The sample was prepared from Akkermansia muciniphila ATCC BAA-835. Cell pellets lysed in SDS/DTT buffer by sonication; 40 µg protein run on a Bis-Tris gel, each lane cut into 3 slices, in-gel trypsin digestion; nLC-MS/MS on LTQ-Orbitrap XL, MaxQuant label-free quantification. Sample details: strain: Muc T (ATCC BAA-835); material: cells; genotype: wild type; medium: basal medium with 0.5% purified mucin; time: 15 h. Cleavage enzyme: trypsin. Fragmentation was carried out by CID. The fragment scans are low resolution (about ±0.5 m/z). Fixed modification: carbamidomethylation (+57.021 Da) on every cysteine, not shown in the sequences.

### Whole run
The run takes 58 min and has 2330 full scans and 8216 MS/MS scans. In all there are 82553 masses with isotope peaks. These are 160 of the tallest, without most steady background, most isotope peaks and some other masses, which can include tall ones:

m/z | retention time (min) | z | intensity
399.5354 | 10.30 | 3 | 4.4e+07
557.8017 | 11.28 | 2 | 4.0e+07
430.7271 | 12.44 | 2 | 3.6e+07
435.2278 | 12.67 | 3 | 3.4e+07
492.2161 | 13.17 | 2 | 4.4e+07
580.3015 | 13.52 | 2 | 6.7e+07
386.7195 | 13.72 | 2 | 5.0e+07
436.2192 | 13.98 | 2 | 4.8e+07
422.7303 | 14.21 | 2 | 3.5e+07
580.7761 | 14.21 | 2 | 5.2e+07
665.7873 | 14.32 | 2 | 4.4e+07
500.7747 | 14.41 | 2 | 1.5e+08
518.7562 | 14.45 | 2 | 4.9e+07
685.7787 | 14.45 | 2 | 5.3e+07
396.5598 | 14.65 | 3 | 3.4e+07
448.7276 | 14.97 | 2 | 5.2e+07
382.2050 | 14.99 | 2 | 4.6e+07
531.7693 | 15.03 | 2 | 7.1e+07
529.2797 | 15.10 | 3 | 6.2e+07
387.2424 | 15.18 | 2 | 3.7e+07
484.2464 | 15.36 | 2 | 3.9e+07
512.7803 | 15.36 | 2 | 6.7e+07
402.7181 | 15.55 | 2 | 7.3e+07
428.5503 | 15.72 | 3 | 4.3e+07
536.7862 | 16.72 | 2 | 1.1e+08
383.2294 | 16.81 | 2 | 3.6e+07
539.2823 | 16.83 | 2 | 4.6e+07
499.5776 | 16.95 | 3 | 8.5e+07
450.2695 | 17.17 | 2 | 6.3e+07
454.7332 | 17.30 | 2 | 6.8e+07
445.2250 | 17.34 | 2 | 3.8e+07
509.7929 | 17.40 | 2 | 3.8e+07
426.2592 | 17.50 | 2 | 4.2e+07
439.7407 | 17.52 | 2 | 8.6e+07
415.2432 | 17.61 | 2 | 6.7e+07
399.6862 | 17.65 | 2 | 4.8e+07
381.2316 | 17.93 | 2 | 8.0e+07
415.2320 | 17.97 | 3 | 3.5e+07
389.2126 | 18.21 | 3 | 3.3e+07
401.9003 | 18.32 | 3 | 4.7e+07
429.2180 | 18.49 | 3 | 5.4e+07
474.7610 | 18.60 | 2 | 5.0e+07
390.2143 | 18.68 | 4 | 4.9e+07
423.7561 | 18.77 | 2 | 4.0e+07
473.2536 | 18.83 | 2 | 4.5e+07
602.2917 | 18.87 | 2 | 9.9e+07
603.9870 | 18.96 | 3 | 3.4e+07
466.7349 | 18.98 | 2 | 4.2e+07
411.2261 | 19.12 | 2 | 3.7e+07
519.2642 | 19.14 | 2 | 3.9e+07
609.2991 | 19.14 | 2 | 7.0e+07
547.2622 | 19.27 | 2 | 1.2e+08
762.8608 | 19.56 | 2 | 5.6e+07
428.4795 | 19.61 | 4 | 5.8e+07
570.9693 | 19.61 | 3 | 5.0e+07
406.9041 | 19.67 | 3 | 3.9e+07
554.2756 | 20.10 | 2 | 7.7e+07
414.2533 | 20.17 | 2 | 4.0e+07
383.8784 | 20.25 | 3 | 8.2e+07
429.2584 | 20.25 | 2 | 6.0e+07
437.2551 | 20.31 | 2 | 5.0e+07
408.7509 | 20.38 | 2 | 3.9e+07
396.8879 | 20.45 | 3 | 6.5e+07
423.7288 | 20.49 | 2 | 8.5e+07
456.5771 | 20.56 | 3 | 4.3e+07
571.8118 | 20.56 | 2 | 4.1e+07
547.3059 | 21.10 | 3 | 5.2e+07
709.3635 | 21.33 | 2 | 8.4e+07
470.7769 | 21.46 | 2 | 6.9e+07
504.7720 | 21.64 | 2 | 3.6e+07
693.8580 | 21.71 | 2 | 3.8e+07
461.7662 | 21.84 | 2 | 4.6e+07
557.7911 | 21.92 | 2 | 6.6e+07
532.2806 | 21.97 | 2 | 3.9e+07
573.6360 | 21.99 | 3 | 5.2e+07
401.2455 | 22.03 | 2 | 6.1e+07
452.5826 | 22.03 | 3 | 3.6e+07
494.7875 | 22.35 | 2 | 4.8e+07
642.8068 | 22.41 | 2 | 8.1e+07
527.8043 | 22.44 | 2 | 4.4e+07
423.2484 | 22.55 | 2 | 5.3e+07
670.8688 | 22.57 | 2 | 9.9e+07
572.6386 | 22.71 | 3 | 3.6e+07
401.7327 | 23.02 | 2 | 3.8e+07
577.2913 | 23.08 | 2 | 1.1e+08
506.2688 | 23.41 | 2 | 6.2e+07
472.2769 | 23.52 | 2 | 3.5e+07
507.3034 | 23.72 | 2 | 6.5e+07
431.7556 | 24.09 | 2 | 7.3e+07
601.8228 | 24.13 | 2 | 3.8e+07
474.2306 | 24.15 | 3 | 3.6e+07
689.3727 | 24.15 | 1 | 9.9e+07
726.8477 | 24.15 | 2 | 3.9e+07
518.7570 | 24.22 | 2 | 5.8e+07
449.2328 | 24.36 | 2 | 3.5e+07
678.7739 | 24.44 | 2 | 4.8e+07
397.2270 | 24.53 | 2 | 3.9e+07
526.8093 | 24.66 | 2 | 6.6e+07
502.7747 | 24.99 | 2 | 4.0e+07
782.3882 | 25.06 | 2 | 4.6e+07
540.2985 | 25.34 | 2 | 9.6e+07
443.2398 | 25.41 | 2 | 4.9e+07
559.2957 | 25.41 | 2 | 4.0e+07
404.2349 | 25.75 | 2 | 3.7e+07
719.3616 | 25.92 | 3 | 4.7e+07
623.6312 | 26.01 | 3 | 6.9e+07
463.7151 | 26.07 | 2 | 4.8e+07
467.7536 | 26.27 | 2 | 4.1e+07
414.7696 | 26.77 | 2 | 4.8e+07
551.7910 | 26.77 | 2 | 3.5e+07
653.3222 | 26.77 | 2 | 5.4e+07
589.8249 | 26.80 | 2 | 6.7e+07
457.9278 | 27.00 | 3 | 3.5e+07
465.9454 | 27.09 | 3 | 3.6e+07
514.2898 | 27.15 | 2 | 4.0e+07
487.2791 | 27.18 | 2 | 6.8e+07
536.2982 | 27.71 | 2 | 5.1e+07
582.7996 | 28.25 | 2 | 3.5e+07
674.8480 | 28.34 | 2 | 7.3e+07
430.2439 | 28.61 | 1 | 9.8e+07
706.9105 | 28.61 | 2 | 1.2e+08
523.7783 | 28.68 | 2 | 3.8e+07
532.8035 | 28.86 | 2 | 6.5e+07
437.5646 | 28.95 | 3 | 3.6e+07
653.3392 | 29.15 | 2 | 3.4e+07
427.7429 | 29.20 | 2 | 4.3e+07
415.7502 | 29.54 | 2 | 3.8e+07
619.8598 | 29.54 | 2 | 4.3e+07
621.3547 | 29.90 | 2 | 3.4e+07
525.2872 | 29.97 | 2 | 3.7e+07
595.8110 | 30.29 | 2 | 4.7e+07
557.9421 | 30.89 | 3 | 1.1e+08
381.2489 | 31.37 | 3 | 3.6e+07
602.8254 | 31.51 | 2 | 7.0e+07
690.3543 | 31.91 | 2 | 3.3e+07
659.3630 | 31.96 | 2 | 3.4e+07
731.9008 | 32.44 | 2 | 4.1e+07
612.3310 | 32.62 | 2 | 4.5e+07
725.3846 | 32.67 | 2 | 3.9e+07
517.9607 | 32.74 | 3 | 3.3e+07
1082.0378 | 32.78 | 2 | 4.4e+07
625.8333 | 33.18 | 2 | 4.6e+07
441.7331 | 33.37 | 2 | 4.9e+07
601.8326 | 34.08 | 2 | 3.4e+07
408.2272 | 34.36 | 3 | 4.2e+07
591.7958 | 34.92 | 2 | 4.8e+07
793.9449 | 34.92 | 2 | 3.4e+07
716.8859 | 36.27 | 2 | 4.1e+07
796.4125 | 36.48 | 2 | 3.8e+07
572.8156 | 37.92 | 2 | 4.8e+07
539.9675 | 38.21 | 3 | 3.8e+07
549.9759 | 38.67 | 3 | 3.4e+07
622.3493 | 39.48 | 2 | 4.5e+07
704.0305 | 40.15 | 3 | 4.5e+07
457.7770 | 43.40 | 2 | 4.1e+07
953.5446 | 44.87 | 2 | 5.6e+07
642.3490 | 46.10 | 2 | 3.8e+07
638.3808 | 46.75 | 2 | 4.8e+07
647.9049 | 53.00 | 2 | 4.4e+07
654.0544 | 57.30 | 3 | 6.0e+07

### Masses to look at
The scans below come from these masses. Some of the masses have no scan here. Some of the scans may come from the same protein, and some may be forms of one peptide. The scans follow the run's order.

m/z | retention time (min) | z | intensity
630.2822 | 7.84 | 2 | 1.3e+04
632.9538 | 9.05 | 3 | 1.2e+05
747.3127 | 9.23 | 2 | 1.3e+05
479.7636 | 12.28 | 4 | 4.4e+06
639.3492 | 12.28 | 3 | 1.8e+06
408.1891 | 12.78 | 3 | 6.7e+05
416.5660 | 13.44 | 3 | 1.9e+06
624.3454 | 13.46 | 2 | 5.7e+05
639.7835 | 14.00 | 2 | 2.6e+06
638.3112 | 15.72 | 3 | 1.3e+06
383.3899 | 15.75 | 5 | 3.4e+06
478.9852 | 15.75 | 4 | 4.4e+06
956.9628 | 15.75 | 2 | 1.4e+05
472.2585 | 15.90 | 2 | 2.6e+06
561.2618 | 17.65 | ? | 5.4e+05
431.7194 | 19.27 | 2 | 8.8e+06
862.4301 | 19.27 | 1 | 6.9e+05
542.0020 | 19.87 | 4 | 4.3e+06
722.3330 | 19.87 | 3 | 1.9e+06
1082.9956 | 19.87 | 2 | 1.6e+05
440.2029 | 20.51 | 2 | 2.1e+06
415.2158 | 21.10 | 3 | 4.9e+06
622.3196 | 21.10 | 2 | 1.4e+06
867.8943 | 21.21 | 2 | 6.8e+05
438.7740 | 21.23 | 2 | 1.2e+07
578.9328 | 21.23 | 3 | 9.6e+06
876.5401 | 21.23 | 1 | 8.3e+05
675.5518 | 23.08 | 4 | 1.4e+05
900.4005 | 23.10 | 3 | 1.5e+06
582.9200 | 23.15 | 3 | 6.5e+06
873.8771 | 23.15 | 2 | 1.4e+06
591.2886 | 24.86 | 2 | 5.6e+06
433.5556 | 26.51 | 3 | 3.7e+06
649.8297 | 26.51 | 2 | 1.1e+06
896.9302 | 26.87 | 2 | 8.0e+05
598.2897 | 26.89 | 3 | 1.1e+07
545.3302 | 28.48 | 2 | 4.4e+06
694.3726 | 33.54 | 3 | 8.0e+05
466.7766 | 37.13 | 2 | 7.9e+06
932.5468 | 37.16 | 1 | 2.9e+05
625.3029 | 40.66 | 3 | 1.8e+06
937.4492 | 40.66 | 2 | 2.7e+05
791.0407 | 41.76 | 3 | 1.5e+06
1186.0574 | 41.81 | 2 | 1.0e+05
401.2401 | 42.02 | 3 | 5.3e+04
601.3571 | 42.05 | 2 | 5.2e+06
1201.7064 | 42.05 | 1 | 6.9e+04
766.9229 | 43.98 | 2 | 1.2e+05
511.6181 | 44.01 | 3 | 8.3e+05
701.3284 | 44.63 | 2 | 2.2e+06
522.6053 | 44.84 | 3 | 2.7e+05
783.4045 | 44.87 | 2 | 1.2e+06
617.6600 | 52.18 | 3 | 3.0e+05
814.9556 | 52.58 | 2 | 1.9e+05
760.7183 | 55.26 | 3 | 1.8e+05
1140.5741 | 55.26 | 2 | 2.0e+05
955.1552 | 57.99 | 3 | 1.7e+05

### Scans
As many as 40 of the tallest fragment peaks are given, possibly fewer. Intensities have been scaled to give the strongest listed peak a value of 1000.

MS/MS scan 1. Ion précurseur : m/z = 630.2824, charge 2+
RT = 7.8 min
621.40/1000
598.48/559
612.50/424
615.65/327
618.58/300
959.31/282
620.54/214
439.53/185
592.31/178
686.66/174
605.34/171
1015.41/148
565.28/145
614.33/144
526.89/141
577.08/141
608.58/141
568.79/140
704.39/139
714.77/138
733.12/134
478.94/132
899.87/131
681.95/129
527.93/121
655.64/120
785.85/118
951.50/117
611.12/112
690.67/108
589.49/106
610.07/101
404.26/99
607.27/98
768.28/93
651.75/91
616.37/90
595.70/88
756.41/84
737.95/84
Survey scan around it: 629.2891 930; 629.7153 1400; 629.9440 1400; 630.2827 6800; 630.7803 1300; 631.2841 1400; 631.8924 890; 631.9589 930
Peak identities: 621.40 [prec-H2O 2+], 959.31 [b9], 605.34 [b6], 1015.41 [y10], 733.12 [b7], 756.41 [y7]
Best match: M[Oxidation]PDGSTQPEPGK (90%)
Protein: Glycoside hydrolase family 2 sugar binding (Amuc_0290, B2UMS6)

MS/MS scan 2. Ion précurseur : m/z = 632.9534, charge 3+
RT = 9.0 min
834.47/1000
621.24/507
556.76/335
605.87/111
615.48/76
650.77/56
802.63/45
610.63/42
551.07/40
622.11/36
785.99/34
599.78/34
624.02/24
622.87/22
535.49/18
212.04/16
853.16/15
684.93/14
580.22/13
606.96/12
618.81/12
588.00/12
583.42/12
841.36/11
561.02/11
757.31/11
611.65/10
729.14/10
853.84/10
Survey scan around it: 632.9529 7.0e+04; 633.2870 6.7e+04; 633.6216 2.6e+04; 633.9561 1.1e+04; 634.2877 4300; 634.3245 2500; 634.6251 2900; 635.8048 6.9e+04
Peak identities: 834.47 [y14 2+], 556.76 [y14 3+], 785.99 [y13 2+]
Best match: QTPGGRPTNM[Oxidation]NM[Oxidation]NQYR (90%)
Protein: PA14 domain-containing protein (Amuc_1246, B2URI6)

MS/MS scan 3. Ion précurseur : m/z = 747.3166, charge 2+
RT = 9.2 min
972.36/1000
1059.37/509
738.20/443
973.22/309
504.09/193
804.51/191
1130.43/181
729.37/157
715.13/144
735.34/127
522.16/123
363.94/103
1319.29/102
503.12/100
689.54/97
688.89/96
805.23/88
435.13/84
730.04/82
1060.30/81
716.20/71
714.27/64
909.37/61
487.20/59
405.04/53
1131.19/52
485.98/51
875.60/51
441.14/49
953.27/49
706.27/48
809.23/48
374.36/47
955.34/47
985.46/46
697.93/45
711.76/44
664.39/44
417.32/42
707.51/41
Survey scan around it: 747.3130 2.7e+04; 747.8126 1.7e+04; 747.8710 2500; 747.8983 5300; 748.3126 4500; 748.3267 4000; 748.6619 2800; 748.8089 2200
Peak identities: 972.36 [y9], 1059.37 [y10], 738.20 [prec-H2O 2+], 973.22 [y9 M+1], 504.09 [b5-H2O], 804.51 [y7], 1130.43 [y11], 522.16 [b5], 363.94 [b3], 1319.29 [b13], 503.12 [y4], 689.54 [y6], 805.23 [b8], 435.13 [b4], 1060.30 [y10 M+1], 374.36 [y3], 955.34 [y9-NH3]
Best match: M[Oxidation]SEASPADGEEQAR (99%)
Protein: L-fucose transporter (Amuc_1833, B2UN40)

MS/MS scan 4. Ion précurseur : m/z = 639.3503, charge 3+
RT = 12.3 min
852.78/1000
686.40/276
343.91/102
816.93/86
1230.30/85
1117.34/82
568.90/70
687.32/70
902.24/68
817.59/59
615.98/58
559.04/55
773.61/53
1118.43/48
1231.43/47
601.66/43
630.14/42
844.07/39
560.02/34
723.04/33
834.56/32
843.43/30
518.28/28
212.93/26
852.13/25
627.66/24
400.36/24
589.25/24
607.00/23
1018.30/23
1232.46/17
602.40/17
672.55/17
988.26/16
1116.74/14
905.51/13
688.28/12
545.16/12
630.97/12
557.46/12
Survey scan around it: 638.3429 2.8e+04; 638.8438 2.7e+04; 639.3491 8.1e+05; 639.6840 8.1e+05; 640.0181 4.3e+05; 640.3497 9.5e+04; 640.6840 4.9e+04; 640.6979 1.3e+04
Peak identities: 852.78 [y17 2+], 686.40 [y7], 343.91 [y7 2+], 816.93 [y16 2+], 1230.30 [b12], 1117.34 [b11], 687.32 [y7 M+1], 615.98 [b12 2+], 559.04 [b11 2+], 773.61 [y15 2+], 1118.43 [b11 M+1], 1231.43 [b12 M+1], 601.66 [y18 3+], 723.04 [y14 2+], 843.43 [y17-H2O 2+], 518.28 [y5], 212.93 [b2], 589.25 [y6], 988.26 [b10]
Best match: IVASTTTKGEEIPAGEKGK (99%)
Protein: Glycoside hydrolase family 2 sugar binding (Amuc_0290, B2UMS6)

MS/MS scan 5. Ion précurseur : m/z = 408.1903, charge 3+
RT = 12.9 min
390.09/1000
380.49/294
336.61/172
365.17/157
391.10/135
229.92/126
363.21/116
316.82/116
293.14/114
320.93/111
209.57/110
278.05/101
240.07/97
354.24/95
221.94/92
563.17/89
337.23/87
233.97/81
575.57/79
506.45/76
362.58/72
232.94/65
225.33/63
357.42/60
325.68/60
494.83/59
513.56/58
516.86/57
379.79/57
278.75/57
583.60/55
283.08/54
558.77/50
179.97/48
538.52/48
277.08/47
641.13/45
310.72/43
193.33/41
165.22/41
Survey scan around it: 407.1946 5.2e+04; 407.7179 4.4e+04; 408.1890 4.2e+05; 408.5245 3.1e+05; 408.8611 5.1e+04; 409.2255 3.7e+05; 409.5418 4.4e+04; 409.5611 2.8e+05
Peak identities: nothing assigned
Best match: no reliable match

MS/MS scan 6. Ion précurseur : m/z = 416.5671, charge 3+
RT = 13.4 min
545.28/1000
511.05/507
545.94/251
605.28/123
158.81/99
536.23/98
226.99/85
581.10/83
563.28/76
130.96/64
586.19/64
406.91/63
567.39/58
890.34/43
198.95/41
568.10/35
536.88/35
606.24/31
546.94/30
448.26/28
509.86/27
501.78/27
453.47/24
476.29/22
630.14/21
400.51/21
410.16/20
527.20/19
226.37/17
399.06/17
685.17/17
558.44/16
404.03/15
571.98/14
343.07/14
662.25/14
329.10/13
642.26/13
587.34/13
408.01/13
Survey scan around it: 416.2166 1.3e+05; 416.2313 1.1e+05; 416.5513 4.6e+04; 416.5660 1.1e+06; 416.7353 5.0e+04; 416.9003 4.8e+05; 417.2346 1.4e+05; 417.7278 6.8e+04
Peak identities: 545.28 [y10 2+], 158.81 [b2], 536.23 [y10-H2O 2+], 581.10 [y11 2+], 563.28 [y5], 130.96 [a2], 586.19 [b6], 890.34 [y8], 448.26 [y4], 509.86 [y9 2+], 501.78 [b10 2+], 400.51 [b8 2+], 662.25 [y6], 587.34 [b6 M+1]
Best match: SAAKVEVDTTVK (99%)
Protein: Glycoside hydrolase family 2 sugar binding (Amuc_0290, B2UMS6)

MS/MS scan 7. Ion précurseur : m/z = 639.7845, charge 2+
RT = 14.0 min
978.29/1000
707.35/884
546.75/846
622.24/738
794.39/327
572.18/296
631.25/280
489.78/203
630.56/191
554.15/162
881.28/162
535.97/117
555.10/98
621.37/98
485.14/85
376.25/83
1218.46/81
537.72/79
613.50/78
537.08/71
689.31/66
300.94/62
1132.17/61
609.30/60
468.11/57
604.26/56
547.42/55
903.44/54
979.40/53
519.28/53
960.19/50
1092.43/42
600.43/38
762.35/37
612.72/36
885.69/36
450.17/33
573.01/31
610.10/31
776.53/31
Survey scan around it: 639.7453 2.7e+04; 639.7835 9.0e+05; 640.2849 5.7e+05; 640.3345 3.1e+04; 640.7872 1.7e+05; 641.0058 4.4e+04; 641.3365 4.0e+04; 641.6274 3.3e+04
Peak identities: 978.29 [y9], 707.35 [y6], 546.75 [y10 2+], 794.39 [y7], 572.18 [b6], 489.78 [y9 2+], 630.56 [prec-H2O 2+], 554.15 [b6-H2O], 881.28 [y8], 485.14 [b5], 376.25 [y3], 537.72 [y10-H2O 2+], 689.31 [y6-H2O], 300.94 [b3], 468.11 [b5-NH3], 604.26 [y11 2+], 903.44 [b9], 979.40 [y9 M+1], 1092.43 [y10], 573.01 [b6 M+1]
Best match: ADNPSSPSFNDK (99%)
Protein: Glycoside hydrolase family 2 sugar binding (Amuc_0290, B2UMS6)

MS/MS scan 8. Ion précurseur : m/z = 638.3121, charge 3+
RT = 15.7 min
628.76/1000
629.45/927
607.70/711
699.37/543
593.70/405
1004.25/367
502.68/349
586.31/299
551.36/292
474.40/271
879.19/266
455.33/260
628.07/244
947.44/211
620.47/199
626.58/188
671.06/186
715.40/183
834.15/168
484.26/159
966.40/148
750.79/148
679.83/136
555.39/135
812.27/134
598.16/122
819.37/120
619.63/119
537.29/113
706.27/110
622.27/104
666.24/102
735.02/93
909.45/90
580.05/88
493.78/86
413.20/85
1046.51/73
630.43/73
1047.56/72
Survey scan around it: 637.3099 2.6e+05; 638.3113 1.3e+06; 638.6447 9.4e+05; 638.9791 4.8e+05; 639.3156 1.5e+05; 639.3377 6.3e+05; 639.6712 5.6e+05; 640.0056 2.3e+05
Peak identities: 607.70 [b11 2+], 699.37 [y7], 1004.25 [b9], 502.68 [b9 2+], 551.36 [b10 2+], 474.40 [b8 2+], 879.19 [y16 2+], 455.33 [y9 2+], 947.44 [b8], 715.40 [b14 2+], 834.15 [b7], 484.26 [y4], 966.40 [y10], 750.79 [b15 2+], 679.83 [b13 2+], 555.39 [y5], 812.27 [y8], 598.16 [y12 2+], 819.37 [b16 2+], 537.29 [y5-H2O], 706.27 [b14-H2O 2+], 666.24 [y13 2+], 735.02 [y14 2+], 909.45 [y9], 493.78 [b9-H2O 2+], 413.20 [y3]
Best match: GVCQHHDLGPLGSAAHTR (99%)
Protein: Glycoside hydrolase family 2 sugar binding (Amuc_0290, B2UMS6)

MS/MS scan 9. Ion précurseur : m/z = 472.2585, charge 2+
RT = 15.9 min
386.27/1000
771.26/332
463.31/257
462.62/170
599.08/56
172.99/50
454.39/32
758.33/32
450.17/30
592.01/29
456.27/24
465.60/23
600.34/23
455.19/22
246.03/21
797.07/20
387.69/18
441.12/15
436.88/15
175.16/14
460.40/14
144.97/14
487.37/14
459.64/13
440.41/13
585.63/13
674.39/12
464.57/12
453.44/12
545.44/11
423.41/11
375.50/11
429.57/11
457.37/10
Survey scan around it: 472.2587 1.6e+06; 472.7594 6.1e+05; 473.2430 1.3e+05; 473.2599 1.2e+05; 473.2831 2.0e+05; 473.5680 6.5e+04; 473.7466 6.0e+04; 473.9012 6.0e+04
Peak identities: 386.27 [y7 2+], 771.26 [y7], 463.31 [prec-H2O 2+], 172.99 [b2], 456.27 [b5], 246.03 [y2], 457.37 [b5 M+1]
Best match: ATPEGELVK (99%)
Protein: Beta-lactamase domain protein (Amuc_1883, B2UN86)

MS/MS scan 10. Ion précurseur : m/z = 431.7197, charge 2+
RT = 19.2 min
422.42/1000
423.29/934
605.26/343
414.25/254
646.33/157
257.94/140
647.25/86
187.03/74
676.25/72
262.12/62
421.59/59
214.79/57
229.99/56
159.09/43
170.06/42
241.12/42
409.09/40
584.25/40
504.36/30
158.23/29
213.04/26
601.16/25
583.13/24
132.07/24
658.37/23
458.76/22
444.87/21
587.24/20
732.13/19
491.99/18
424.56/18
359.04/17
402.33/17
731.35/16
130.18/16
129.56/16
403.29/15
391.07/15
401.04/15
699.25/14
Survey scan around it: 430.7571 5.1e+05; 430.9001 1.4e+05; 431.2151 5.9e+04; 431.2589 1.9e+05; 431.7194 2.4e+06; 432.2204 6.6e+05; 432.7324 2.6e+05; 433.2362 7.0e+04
Peak identities: 422.42 [prec-H2O 2+], 605.26 [y5], 257.94 [b2], 676.25 [y6], 262.12 [y2], 229.99 [a2], 504.36 [y4], 601.16 [b5], 583.13 [b5-H2O], 658.37 [y6-H2O]
Best match: WATIEDK (99%)
Protein: Glycoside hydrolase family 2 sugar binding (Amuc_0290, B2UMS6)

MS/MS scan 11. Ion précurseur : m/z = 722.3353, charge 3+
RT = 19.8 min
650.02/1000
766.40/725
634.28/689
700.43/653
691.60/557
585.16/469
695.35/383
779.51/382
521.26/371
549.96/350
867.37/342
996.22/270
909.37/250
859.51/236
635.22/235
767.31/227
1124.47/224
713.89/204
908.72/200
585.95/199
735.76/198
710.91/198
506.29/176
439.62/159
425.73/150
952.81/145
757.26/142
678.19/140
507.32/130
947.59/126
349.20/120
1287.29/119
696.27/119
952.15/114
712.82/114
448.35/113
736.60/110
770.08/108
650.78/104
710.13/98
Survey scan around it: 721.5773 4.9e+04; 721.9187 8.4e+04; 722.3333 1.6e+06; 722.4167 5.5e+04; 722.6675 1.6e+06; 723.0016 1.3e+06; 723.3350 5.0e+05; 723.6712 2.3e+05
Peak identities: 650.02 [b11 2+], 766.40 [y7 or y14 2+], 634.28 [b5], 700.43 [b12 2+], 585.16 [b10 2+], 695.35 [y6], 779.51 [b14 2+], 521.26 [b8 2+], 549.96 [b9 2+], 867.37 [y8], 996.22 [b18 2+ or y9], 909.37 [b16 2+], 859.51 [b15 2+], 635.22 [b5 M+1], 1124.47 [y11], 735.76 [b13 2+], 506.29 [b4], 439.62 [b7 2+], 952.81 [b17 2+], 678.19 [y6-NH3 or y18-H2O 3+], 947.59 [y17 2+], 349.20 [y3], 1287.29 [y12], 696.27 [y6 M+1], 448.35 [y4]
Best match: DRPHQPFYGAETASCVSSR (99%)
Protein: Glycoside hydrolase family 2 sugar binding (Amuc_0290, B2UMS6)

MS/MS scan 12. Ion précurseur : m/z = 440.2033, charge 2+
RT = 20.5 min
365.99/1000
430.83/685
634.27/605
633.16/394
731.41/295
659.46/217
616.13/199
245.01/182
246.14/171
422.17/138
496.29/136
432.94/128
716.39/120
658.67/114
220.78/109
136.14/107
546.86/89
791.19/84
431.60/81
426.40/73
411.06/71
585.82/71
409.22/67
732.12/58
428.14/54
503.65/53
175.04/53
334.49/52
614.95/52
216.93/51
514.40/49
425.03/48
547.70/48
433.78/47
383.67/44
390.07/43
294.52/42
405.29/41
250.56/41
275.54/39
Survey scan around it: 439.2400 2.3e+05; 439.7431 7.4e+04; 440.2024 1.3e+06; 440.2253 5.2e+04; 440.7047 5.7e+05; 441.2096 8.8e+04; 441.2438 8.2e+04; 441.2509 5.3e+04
Peak identities: 430.83 [prec-H2O 2+], 659.46 [y5], 496.29 [y4], 716.39 [y6], 409.22 [y3], 175.04 [y1]
Best match: YGYSSFR (80%)
Protein: Glycoside hydrolase family 2 sugar binding (Amuc_0290, B2UMS6), if the peptide is right

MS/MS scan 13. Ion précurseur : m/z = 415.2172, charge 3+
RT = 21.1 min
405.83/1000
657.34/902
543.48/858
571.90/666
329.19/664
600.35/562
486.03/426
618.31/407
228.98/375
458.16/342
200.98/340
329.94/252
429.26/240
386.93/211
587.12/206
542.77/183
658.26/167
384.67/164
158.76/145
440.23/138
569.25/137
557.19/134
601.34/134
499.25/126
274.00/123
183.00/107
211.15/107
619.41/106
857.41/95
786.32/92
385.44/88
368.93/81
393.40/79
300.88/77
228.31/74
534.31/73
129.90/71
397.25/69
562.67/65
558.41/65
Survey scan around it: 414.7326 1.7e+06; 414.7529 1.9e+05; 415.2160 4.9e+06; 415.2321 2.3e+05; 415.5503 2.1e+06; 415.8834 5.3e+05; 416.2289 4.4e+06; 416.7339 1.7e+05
Peak identities: 657.34 [y5], 543.48 [y9 2+], 571.90 [y10 2+], 329.19 [y5 2+], 486.03 [y8 2+], 458.16 [b5], 429.26 [y7 2+], 386.93 [b4], 587.12 [b6], 658.26 [y5 M+1], 384.67 [y6-H2O 2+], 158.76 [b2], 569.25 [b6-H2O], 274.00 [b3], 857.41 [y7], 786.32 [y6], 368.93 [b4-H2O], 534.31 [y9-H2O 2+], 129.90 [y1-NH3], 397.25 [y3], 562.67 [y10-H2O 2+]
Best match: TGDLAEPYHLK (99%)
Protein: Pyruvate kinase (Amuc_0431, B2UNF7)

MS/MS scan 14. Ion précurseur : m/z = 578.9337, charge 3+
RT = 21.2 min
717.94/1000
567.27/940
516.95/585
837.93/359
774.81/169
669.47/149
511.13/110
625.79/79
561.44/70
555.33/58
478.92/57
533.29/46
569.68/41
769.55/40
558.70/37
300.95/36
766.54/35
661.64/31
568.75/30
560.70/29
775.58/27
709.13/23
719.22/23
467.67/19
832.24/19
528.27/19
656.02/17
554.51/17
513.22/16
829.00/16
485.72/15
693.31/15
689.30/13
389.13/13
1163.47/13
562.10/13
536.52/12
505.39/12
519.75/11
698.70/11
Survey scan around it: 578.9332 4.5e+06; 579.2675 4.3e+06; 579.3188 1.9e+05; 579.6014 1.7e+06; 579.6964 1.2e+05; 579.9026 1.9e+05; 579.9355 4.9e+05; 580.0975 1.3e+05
Compared with scan 7, this peptide measures about 456.22 Da heavier. Shared peaks include scan 7's b3. Moved by the same mass, divided by the ion's charge: that scan's y6 to 1163.47 (y9 here), y9 2+ to 717.94 (y12 2+ here), y10 2+ to 774.81 (y13 2+ here).
Peak identities: 717.94 [y12 2+], 516.95 [y13 3+], 774.81 [y13 2+], 669.47 [y11 2+], 511.13 [y13-H2O 3+ or y13-NH3 3+], 625.79 [y10 2+], 555.33 [y14 3+], 478.92 [y12 3+], 300.95 [b3], 1163.47 [y9]
Best match: ADNPSSPSFNDKNWR (99%)
Protein: Glycoside hydrolase family 2 sugar binding (Amuc_0290, B2UMS6)

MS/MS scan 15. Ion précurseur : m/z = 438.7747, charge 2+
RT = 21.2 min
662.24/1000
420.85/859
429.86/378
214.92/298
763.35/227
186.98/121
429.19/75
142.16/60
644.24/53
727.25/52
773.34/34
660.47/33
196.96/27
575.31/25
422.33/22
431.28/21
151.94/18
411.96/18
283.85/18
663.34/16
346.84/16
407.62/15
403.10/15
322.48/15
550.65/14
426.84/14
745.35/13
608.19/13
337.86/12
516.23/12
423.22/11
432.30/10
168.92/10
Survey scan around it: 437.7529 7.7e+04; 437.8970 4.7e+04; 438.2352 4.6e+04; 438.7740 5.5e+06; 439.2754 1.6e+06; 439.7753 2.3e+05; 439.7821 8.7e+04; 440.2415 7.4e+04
Peak identities: 662.24 [y6], 429.86 [prec-H2O 2+], 214.92 [b2], 763.35 [y7], 186.98 [a2], 644.24 [y6-H2O], 196.96 [b2-H2O], 575.31 [y5], 663.34 [y6 M+1], 403.10 [b4], 516.23 [b5]
Best match: ITSTLTLK (99%)
Protein: Glycoside hydrolase family 2 sugar binding (Amuc_0290, B2UMS6)

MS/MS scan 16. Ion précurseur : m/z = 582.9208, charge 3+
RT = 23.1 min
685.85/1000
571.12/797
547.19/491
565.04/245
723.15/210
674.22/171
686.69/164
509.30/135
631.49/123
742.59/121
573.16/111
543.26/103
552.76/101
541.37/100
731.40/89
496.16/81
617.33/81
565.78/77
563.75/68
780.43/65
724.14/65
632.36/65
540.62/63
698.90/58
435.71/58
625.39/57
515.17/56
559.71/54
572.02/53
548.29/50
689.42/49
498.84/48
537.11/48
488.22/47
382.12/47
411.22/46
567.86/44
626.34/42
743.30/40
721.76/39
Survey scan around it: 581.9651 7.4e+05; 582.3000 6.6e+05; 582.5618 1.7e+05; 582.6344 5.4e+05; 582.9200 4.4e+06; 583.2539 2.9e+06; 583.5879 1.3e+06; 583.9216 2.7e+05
Peak identities: 674.22 [y10 2+], 509.30 [y7 2+], 552.76 [y8 2+], 731.40 [y11 2+], 496.16 [b9 2+ or b5-H2O], 617.33 [y9 2+], 382.12 [b4-H2O]
Best match: EGVNNESFNEWHER (99%)
Protein: Glycoside hydrolase family 2 sugar binding (Amuc_0290, B2UMS6)

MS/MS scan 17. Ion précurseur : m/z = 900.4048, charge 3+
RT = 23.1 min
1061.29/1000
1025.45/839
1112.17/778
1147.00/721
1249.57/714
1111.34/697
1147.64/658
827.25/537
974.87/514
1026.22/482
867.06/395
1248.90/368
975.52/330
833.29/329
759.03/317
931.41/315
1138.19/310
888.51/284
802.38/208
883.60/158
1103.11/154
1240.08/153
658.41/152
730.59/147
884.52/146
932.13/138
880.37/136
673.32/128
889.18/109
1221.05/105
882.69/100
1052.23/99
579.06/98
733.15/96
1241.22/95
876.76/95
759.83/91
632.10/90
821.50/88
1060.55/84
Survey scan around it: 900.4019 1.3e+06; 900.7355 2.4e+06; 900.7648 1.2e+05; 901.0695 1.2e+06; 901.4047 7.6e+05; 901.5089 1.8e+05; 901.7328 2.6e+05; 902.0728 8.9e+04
Peak identities: 1061.29 [y21 2+], 1025.45 [y20 2+], 1147.00 [y23 2+], 1111.34 [y22 2+], 974.87 [y19 2+], 867.06 [y17 2+], 1248.90 [y25 2+ or y12], 833.29 [y25 3+], 759.03 [y15 2+], 931.41 [y18 2+], 802.38 [y16 2+], 1240.08 [y25-H2O 2+], 730.59 [y14 2+], 673.32 [y13 2+], 579.06 [b6], 876.76 [b18 2+ or y26 3+]
Best match: AMGFATATSEESGNPADNAVDGDKSTR (90%)
Protein: Glycoside hydrolase family 2 sugar binding (Amuc_0290, B2UMS6)

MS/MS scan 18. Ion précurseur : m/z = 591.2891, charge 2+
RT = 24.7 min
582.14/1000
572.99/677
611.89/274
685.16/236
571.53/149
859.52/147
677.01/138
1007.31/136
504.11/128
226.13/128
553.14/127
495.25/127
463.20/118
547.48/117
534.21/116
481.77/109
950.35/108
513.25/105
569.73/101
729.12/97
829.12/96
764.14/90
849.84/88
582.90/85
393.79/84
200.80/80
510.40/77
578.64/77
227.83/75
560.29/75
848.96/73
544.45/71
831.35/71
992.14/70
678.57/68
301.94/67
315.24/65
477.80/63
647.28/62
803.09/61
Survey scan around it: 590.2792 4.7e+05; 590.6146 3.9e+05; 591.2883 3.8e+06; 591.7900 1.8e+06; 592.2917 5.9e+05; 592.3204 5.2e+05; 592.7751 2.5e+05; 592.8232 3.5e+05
Peak identities: nothing assigned
Best match: no reliable match

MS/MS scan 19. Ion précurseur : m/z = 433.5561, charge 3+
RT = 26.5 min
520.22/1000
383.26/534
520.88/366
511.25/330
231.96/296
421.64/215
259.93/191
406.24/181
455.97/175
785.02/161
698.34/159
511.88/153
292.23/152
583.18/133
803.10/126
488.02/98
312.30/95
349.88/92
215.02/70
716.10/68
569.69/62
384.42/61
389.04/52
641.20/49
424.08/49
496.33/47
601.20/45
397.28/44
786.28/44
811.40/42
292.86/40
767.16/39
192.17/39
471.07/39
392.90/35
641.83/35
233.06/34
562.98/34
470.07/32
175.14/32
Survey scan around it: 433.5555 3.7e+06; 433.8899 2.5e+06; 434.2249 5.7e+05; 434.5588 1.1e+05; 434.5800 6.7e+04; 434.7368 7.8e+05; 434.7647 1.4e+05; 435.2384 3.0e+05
Peak identities: 520.22 [y9 2+], 383.26 [y3], 511.25 [y9-H2O 2+], 231.96 [a2], 259.93 [b2], 406.24 [y7 2+], 455.97 [y8 2+], 698.34 [y6], 292.23 [y5 2+ or b5-H2O 2+], 583.18 [y5], 803.10 [b7], 488.02 [b4], 349.88 [y6 2+ or b6-H2O 2+], 716.10 [b6], 569.69 [y10 2+], 384.42 [y3 M+1], 389.04 [b3], 496.33 [y4], 601.20 [b5], 811.40 [y7], 192.17 [y3 2+], 470.07 [b4-H2O], 175.14 [y1]
Best match: CVEVLDSIAHR (99%)
Protein: Pyruvate kinase (Amuc_0431, B2UNF7)

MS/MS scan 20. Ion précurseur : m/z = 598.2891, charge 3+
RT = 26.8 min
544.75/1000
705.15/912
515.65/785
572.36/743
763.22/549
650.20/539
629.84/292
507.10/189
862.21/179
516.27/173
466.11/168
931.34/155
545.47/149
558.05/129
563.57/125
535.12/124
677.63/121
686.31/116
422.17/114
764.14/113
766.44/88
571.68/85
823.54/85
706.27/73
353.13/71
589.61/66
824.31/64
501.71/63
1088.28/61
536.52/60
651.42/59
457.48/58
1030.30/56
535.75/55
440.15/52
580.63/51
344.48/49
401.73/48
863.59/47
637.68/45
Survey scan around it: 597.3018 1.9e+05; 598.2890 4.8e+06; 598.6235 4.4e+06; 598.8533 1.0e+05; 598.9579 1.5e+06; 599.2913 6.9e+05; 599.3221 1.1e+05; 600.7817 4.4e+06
Peak identities: 544.75 [y9 2+], 705.15 [b7], 515.65 [b10 2+], 572.36 [b11 2+], 763.22 [y6], 650.20 [y5], 629.84 [b12 2+], 507.10 [b10-NH3 2+ or b10-H2O 2+], 862.21 [y7], 466.11 [b9 2+], 931.34 [b9], 535.12 [y4], 686.31 [b13 2+], 422.17 [y3], 764.14 [y6 M+1], 766.44 [b14 2+], 706.27 [b7 M+1], 353.13 [b7 2+], 1088.28 [y9], 1030.30 [b10], 440.15 [b4], 580.63 [y10 2+], 401.73 [b8 2+]
Best match: TSHNPPAPEVLDLCDK (99%)
Protein: Glycoside hydrolase family 2 sugar binding (Amuc_0290, B2UMS6)

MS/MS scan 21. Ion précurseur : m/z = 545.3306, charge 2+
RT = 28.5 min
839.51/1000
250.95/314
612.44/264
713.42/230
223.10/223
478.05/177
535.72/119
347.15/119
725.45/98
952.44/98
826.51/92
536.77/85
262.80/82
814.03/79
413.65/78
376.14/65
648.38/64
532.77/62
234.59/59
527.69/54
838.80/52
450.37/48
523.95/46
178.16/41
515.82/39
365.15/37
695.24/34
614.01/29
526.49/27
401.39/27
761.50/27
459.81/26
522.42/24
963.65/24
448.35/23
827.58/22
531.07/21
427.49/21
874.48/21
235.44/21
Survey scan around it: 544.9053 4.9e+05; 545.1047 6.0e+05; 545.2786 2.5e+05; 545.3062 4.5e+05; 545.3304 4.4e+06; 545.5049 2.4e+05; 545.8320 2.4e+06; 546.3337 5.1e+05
Peak identities: 839.51 [y8], 250.95 [b2], 612.44 [y6], 713.42 [b7-H2O], 223.10 [a2], 478.05 [b4], 347.15 [b3-H2O], 725.45 [y7], 952.44 [y9], 450.37 [a4], 365.15 [b3]
Best match: HINLPGVALR (99%)
Protein: Pyruvate kinase (Amuc_0431, B2UNF7)

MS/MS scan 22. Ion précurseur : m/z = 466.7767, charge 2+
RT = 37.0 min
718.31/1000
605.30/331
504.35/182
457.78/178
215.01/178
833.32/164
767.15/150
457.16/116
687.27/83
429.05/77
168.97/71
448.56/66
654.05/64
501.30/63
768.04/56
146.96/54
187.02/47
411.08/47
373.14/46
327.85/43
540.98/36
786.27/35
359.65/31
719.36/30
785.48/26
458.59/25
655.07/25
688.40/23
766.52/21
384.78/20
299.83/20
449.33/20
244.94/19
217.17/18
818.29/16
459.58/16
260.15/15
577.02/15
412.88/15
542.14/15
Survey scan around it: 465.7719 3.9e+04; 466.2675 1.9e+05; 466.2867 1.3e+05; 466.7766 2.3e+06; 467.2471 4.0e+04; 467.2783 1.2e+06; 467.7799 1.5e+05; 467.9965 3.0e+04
Peak identities: 718.31 [y6], 605.30 [y5], 504.35 [y4], 457.78 [prec-H2O 2+], 215.01 [b2], 833.32 [y7], 429.05 [b4], 146.96 [y1], 187.02 [a2], 411.08 [b4-H2O], 786.27 [b7], 359.65 [y6 2+], 719.36 [y6 M+1], 260.15 [y2]
Best match: VDITPFLK (99%)
Protein: Glycoside hydrolase family 2 sugar binding (Amuc_0290, B2UMS6)

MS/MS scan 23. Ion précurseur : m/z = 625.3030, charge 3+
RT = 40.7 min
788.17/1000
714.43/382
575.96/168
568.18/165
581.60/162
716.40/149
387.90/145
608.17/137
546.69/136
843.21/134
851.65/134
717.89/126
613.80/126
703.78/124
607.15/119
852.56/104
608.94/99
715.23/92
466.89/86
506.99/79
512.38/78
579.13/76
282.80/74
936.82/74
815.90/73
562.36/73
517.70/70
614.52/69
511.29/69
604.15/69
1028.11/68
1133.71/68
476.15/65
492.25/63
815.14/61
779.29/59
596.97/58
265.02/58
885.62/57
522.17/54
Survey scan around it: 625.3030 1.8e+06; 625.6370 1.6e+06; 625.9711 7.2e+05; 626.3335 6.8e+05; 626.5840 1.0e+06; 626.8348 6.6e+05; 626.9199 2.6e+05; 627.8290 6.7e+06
Peak identities: 788.17 [y13 2+], 714.43 [y12 2+], 387.90 [y7 2+], 843.21 [y14-H2O 2+ or y14-NH3 2+], 815.90 [b14 2+]
Best match: GNQFYLDFDGVMSRPK (90%)
Protein: Glycoside hydrolase family 2 sugar binding (Amuc_0290, B2UMS6)

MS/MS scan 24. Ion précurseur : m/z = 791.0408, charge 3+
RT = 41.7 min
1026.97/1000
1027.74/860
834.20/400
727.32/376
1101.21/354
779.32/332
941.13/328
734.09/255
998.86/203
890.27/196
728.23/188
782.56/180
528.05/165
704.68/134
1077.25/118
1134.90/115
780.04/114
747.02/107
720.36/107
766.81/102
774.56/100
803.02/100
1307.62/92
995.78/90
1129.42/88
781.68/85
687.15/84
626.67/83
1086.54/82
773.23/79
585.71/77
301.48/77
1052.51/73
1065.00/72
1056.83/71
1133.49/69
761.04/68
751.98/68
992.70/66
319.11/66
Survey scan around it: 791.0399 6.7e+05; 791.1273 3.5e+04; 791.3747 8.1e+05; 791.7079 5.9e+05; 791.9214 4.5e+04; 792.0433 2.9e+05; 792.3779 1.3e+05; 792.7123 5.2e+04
Peak identities: 1026.97 [y17 2+], 834.20 [y13 2+], 727.32 [y11 2+], 941.13 [y15 2+], 734.09 [y18 3+], 998.86 [y16 2+], 890.27 [y14 2+], 774.56 [y6-H2O], 995.78 [b17 2+], 1129.42 [y19 2+], 1052.51 [y8-NH3], 319.11 [b3]
Best match: NGFGDTLDVYGYNYKPWAYK (90%)
Protein: Glycoside hydrolase family 2 sugar binding (Amuc_0290, B2UMS6)

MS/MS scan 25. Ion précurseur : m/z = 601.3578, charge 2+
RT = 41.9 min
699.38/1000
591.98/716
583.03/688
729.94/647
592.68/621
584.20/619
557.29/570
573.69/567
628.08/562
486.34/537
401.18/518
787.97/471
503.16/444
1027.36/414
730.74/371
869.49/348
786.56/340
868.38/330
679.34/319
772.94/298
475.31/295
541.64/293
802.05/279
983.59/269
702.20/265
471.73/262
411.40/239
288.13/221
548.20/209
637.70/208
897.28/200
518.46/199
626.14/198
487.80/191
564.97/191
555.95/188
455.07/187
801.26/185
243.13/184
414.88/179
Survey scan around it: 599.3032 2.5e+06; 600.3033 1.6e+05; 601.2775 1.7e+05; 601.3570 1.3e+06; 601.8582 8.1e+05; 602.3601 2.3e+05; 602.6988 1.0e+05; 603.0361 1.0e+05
Peak identities: 699.38 [y6], 591.98 [prec-H2O 2+], 401.18 [y3], 503.16 [b5], 1027.36 [b10], 869.49 [y8], 983.59 [y9], 702.20 [b7], 288.13 [y2], 801.26 [b8]
Best match: AFNGLAQVILR (99%)
Protein: Glycoside hydrolase family 2 sugar binding (Amuc_0290, B2UMS6)

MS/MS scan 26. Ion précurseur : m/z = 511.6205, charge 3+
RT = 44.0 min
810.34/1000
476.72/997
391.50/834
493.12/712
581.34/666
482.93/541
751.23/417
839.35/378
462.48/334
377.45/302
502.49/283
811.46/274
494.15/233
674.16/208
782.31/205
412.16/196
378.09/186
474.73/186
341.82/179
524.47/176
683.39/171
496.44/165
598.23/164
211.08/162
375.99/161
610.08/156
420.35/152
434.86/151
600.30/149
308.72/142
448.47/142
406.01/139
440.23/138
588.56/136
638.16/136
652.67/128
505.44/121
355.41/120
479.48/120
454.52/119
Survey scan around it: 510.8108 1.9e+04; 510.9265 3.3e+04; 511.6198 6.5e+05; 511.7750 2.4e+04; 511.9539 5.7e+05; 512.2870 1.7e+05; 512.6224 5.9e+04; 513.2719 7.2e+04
Peak identities: 476.72 [b9 2+], 391.50 [b7 2+], 581.34 [y4], 751.23 [y6], 839.35 [b8], 782.31 [b7], 683.39 [b6], 496.44 [b10-H2O 2+], 598.23 [b11 2+], 420.35 [b8 2+], 505.44 [b10 2+]
Best match: TGKLPWVGIGWYR (98%)
Protein: Glycoside hydrolase family 2 sugar binding (Amuc_0290, B2UMS6)

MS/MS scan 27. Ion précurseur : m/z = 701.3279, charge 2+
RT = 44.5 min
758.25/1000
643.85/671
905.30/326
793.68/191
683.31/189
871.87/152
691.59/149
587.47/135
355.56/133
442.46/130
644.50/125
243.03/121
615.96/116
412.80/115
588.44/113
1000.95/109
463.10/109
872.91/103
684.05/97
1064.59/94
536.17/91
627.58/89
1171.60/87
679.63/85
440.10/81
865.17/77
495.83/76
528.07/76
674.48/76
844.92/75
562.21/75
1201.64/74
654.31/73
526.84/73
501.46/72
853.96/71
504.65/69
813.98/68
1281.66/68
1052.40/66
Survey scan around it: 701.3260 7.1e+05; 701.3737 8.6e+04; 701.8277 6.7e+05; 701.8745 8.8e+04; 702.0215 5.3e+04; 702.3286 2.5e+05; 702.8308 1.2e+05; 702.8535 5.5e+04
Peak identities: 758.25 [y6], 643.85 [b5], 905.30 [y7], 243.03 [y2-H2O], 562.21 [y4], 526.84 [y8 2+], 1052.40 [y8]
Best match: GEYFFPVDWNK (90%)
Protein: Glycoside hydrolase family 2 sugar binding (Amuc_0290, B2UMS6)

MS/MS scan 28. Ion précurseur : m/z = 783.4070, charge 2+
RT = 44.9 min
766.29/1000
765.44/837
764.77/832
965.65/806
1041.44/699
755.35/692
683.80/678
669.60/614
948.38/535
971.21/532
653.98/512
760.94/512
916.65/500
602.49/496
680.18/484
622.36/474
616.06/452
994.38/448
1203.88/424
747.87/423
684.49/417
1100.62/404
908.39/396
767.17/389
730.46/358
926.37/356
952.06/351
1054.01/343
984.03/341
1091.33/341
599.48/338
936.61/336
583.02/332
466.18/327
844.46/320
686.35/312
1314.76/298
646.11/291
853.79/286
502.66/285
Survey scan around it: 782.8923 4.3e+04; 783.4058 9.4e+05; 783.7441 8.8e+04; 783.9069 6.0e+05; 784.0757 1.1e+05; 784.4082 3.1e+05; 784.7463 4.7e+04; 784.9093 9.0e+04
Peak identities: 965.65 [y9], 622.36 [y6], 1100.62 [b10], 466.18 [y4], 502.66 [b4]
Best match: LICDVLTEGVFGSR (90%)
Protein: Pyruvate kinase (Amuc_0431, B2UNF7)

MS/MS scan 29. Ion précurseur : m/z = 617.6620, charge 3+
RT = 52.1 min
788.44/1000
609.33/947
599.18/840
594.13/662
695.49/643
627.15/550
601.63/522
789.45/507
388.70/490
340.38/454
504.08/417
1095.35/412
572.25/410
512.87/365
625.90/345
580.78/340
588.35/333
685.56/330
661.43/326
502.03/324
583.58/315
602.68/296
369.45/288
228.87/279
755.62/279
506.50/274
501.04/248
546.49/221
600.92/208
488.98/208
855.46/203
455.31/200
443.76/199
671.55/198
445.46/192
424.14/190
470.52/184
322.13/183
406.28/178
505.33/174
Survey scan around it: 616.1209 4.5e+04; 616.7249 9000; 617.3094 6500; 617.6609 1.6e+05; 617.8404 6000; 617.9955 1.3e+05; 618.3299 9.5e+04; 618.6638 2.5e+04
Peak identities: nothing assigned
Best match: unassigned

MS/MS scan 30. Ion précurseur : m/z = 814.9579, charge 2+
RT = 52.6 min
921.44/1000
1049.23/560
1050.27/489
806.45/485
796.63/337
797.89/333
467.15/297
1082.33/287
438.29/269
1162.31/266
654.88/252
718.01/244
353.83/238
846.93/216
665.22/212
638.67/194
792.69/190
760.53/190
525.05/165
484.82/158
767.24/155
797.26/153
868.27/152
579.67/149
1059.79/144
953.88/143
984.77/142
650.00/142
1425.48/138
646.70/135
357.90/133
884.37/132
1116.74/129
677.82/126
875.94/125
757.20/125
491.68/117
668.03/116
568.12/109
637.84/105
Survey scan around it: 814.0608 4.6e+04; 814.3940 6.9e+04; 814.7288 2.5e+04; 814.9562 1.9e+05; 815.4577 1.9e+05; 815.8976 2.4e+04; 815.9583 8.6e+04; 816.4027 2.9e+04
Peak identities: 921.44 [y8], 1049.23 [y9], 467.15 [b4], 1162.31 [y10], 353.83 [b3], 525.05 [y9 2+]
Best match: [Gln->pyro-Glu]-QIEILKEFGVNSIR (90%)
Protein: Glycoside hydrolase family 2 sugar binding (Amuc_0290, B2UMS6)

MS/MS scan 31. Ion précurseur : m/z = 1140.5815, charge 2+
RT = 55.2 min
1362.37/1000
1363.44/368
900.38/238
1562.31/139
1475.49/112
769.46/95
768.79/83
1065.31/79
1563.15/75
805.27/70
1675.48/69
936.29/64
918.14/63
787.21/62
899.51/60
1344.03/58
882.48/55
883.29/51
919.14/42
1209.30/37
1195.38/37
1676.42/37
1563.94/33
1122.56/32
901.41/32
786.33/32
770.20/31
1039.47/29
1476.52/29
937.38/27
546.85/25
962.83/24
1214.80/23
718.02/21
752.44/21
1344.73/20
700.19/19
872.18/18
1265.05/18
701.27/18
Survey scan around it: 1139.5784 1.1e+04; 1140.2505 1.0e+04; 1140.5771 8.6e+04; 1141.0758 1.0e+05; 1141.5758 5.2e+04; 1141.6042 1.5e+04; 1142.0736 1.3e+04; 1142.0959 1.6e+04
Peak identities: 1362.37 [y13], 1363.44 [y13 M+1], 900.38 [b8-H2O], 1562.31 [y15], 1475.49 [y14], 1065.31 [y10], 1563.15 [y15 M+1], 805.27 [b7], 1675.48 [y16], 936.29 [y9], 787.21 [b7-H2O], 1676.42 [y16 M+1], 1476.52 [y14 M+1], 937.38 [y9 M+1], 718.02 [b6], 700.19 [b6-H2O]
Best match: NLETFLSLPSLEGDAFEQAAK (90%)
Protein: L-fucose transporter (Amuc_1833, B2UN40)

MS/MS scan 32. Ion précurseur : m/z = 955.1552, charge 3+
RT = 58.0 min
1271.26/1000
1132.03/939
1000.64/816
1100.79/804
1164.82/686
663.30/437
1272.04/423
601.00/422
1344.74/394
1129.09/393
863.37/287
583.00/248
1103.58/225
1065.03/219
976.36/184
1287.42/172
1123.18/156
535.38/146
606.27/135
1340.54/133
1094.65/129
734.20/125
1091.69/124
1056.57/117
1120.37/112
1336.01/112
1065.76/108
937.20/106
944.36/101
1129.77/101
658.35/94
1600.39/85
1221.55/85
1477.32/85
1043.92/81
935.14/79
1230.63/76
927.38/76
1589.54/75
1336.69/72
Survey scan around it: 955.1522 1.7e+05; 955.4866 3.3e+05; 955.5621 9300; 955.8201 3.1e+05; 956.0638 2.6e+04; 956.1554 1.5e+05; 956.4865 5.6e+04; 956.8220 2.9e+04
Peak identities: 1271.26 [b25 2+], 1132.03 [y22 2+], 1000.64 [b19 2+], 1100.79 [b21 2+], 1164.82 [b23 2+], 663.30 [y6], 601.00 [b5], 863.37 [y8], 1103.58 [y21 2+], 976.36 [y9], 1123.18 [y22-H2O 2+], 535.38 [y4], 606.27 [y5], 1094.65 [y21-H2O 2+], 734.20 [y7], 1056.57 [b20-H2O 2+], 1336.01 [b26-H2O 2+], 1065.76 [b20 2+], 944.36 [b18 2+], 1129.77 [b22 2+], 658.35 [b6], 1230.63 [b12], 927.38 [b9], 1589.54 [b15]
Best match: IICTIGPATDTSDMLGQLIEAGANVFR (90%)
Protein: Pyruvate kinase (Amuc_0431, B2UNF7)

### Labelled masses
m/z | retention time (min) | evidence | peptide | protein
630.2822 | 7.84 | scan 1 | M[Oxidation]PDGSTQPEPGK | Glycoside hydrolase family 2 sugar binding (B2UMS6)
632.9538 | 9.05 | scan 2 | QTPGGRPTNM[Oxidation]NM[Oxidation]NQYR | PA14 domain-containing protein (B2URI6)
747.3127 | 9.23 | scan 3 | M[Oxidation]SEASPADGEEQAR | L-fucose transporter (B2UN40)
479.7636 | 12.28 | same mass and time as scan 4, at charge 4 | IVASTTTKGEEIPAGEKGK | Glycoside hydrolase family 2 sugar binding (B2UMS6)
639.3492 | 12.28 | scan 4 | IVASTTTKGEEIPAGEKGK | Glycoside hydrolase family 2 sugar binding (B2UMS6)
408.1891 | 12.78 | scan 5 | unknown | -
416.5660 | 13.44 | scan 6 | SAAKVEVDTTVK | Glycoside hydrolase family 2 sugar binding (B2UMS6)
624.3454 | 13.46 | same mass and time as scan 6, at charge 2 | SAAKVEVDTTVK | Glycoside hydrolase family 2 sugar binding (B2UMS6)
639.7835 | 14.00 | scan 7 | ADNPSSPSFNDK | Glycoside hydrolase family 2 sugar binding (B2UMS6)
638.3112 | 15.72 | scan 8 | GVCQHHDLGPLGSAAHTR | Glycoside hydrolase family 2 sugar binding (B2UMS6)
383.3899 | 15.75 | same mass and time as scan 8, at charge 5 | GVCQHHDLGPLGSAAHTR | Glycoside hydrolase family 2 sugar binding (B2UMS6)
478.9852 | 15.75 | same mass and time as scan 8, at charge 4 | GVCQHHDLGPLGSAAHTR | Glycoside hydrolase family 2 sugar binding (B2UMS6)
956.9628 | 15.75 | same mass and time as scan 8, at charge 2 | GVCQHHDLGPLGSAAHTR | Glycoside hydrolase family 2 sugar binding (B2UMS6)
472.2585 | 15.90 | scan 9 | ATPEGELVK | Beta-lactamase domain protein (B2UN86)
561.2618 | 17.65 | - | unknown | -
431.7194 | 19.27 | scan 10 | WATIEDK | Glycoside hydrolase family 2 sugar binding (B2UMS6)
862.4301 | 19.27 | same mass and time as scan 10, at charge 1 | WATIEDK | Glycoside hydrolase family 2 sugar binding (B2UMS6)
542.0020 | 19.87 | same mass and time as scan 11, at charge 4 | DRPHQPFYGAETASCVSSR | Glycoside hydrolase family 2 sugar binding (B2UMS6)
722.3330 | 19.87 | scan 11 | DRPHQPFYGAETASCVSSR | Glycoside hydrolase family 2 sugar binding (B2UMS6)
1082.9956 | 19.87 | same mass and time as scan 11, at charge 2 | DRPHQPFYGAETASCVSSR | Glycoside hydrolase family 2 sugar binding (B2UMS6)
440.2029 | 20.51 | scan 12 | YGYSSFR (uncertain) | Glycoside hydrolase family 2 sugar binding (B2UMS6), if the peptide is right
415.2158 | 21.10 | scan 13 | TGDLAEPYHLK | Pyruvate kinase (B2UNF7)
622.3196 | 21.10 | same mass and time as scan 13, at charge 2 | TGDLAEPYHLK | Pyruvate kinase (B2UNF7)
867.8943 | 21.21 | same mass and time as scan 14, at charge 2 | ADNPSSPSFNDKNWR | Glycoside hydrolase family 2 sugar binding (B2UMS6)
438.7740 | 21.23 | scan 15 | ITSTLTLK | Glycoside hydrolase family 2 sugar binding (B2UMS6)
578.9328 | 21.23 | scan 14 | ADNPSSPSFNDKNWR | Glycoside hydrolase family 2 sugar binding (B2UMS6)
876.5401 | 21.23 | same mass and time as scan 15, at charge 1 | ITSTLTLK | Glycoside hydrolase family 2 sugar binding (B2UMS6)
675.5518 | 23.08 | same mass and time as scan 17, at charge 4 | AMGFATATSEESGNPADNAVDGDKSTR | Glycoside hydrolase family 2 sugar binding (B2UMS6)
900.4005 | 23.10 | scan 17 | AMGFATATSEESGNPADNAVDGDKSTR | Glycoside hydrolase family 2 sugar binding (B2UMS6)
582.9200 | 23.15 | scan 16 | EGVNNESFNEWHER | Glycoside hydrolase family 2 sugar binding (B2UMS6)
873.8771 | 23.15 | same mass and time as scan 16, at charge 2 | EGVNNESFNEWHER | Glycoside hydrolase family 2 sugar binding (B2UMS6)
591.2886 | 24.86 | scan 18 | unknown | -
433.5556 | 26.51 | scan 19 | CVEVLDSIAHR | Pyruvate kinase (B2UNF7)
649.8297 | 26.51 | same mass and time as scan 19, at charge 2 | CVEVLDSIAHR | Pyruvate kinase (B2UNF7)
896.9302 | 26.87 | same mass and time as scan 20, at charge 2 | TSHNPPAPEVLDLCDK | Glycoside hydrolase family 2 sugar binding (B2UMS6)
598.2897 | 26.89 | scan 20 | TSHNPPAPEVLDLCDK | Glycoside hydrolase family 2 sugar binding (B2UMS6)
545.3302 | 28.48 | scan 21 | HINLPGVALR | Pyruvate kinase (B2UNF7)
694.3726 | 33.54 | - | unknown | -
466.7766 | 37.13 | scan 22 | VDITPFLK | Glycoside hydrolase family 2 sugar binding (B2UMS6)
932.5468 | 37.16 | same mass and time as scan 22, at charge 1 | VDITPFLK | Glycoside hydrolase family 2 sugar binding (B2UMS6)
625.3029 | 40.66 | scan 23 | GNQFYLDFDGVMSRPK | Glycoside hydrolase family 2 sugar binding (B2UMS6)
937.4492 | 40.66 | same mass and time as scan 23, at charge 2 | GNQFYLDFDGVMSRPK | Glycoside hydrolase family 2 sugar binding (B2UMS6)
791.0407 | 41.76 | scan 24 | NGFGDTLDVYGYNYKPWAYK | Glycoside hydrolase family 2 sugar binding (B2UMS6)
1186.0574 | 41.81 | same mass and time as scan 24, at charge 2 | NGFGDTLDVYGYNYKPWAYK | Glycoside hydrolase family 2 sugar binding (B2UMS6)
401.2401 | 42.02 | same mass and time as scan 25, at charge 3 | AFNGLAQVILR | Glycoside hydrolase family 2 sugar binding (B2UMS6)
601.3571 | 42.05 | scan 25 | AFNGLAQVILR | Glycoside hydrolase family 2 sugar binding (B2UMS6)
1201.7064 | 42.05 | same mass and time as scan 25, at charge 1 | AFNGLAQVILR | Glycoside hydrolase family 2 sugar binding (B2UMS6)
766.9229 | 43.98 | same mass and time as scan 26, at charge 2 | TGKLPWVGIGWYR | Glycoside hydrolase family 2 sugar binding (B2UMS6)
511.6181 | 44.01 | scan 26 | TGKLPWVGIGWYR | Glycoside hydrolase family 2 sugar binding (B2UMS6)
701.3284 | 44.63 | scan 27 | GEYFFPVDWNK | Glycoside hydrolase family 2 sugar binding (B2UMS6)
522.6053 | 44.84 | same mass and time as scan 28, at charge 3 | LICDVLTEGVFGSR | Pyruvate kinase (B2UNF7)
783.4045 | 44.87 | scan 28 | LICDVLTEGVFGSR | Pyruvate kinase (B2UNF7)
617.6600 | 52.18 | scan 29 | unknown | -
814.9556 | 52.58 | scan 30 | [Gln->pyro-Glu]-QIEILKEFGVNSIR | Glycoside hydrolase family 2 sugar binding (B2UMS6)
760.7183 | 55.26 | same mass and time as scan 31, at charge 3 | NLETFLSLPSLEGDAFEQAAK | L-fucose transporter (B2UN40)
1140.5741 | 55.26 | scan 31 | NLETFLSLPSLEGDAFEQAAK | L-fucose transporter (B2UN40)
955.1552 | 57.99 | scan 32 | IICTIGPATDTSDMLGQLIEAGANVFR | Pyruvate kinase (B2UNF7)

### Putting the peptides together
- Scans 1, 4, 6, 7, 8, 10, 11, 14, 15, 16, 17, 20, 22, 23, 24, 25, 26, 27 and 30: 19 peptides of Glycoside hydrolase family 2 sugar binding (Amuc_0290, B2UMS6). These scans cover residues 45-83, 131-137, 198-212, 234-246, 257-272, 292-299, 354-365, 386-412, 468-485, 490-519, 537-550, 614-633, 638-667 and 948-958 of its 986 residues. Scan 12 may belong here too.
- Scans 3 and 31: 2 peptides of L-fucose transporter (Amuc_1833, B2UN40). These scans cover residues 488-501 and 509-529 of its 644 residues.
- Scans 13, 19, 21, 28 and 32: 5 peptides of Pyruvate kinase (Amuc_0431, B2UNF7). These scans cover residues 12-38, 80-90, 146-159, 161-170 and 327-337 of its 473 residues.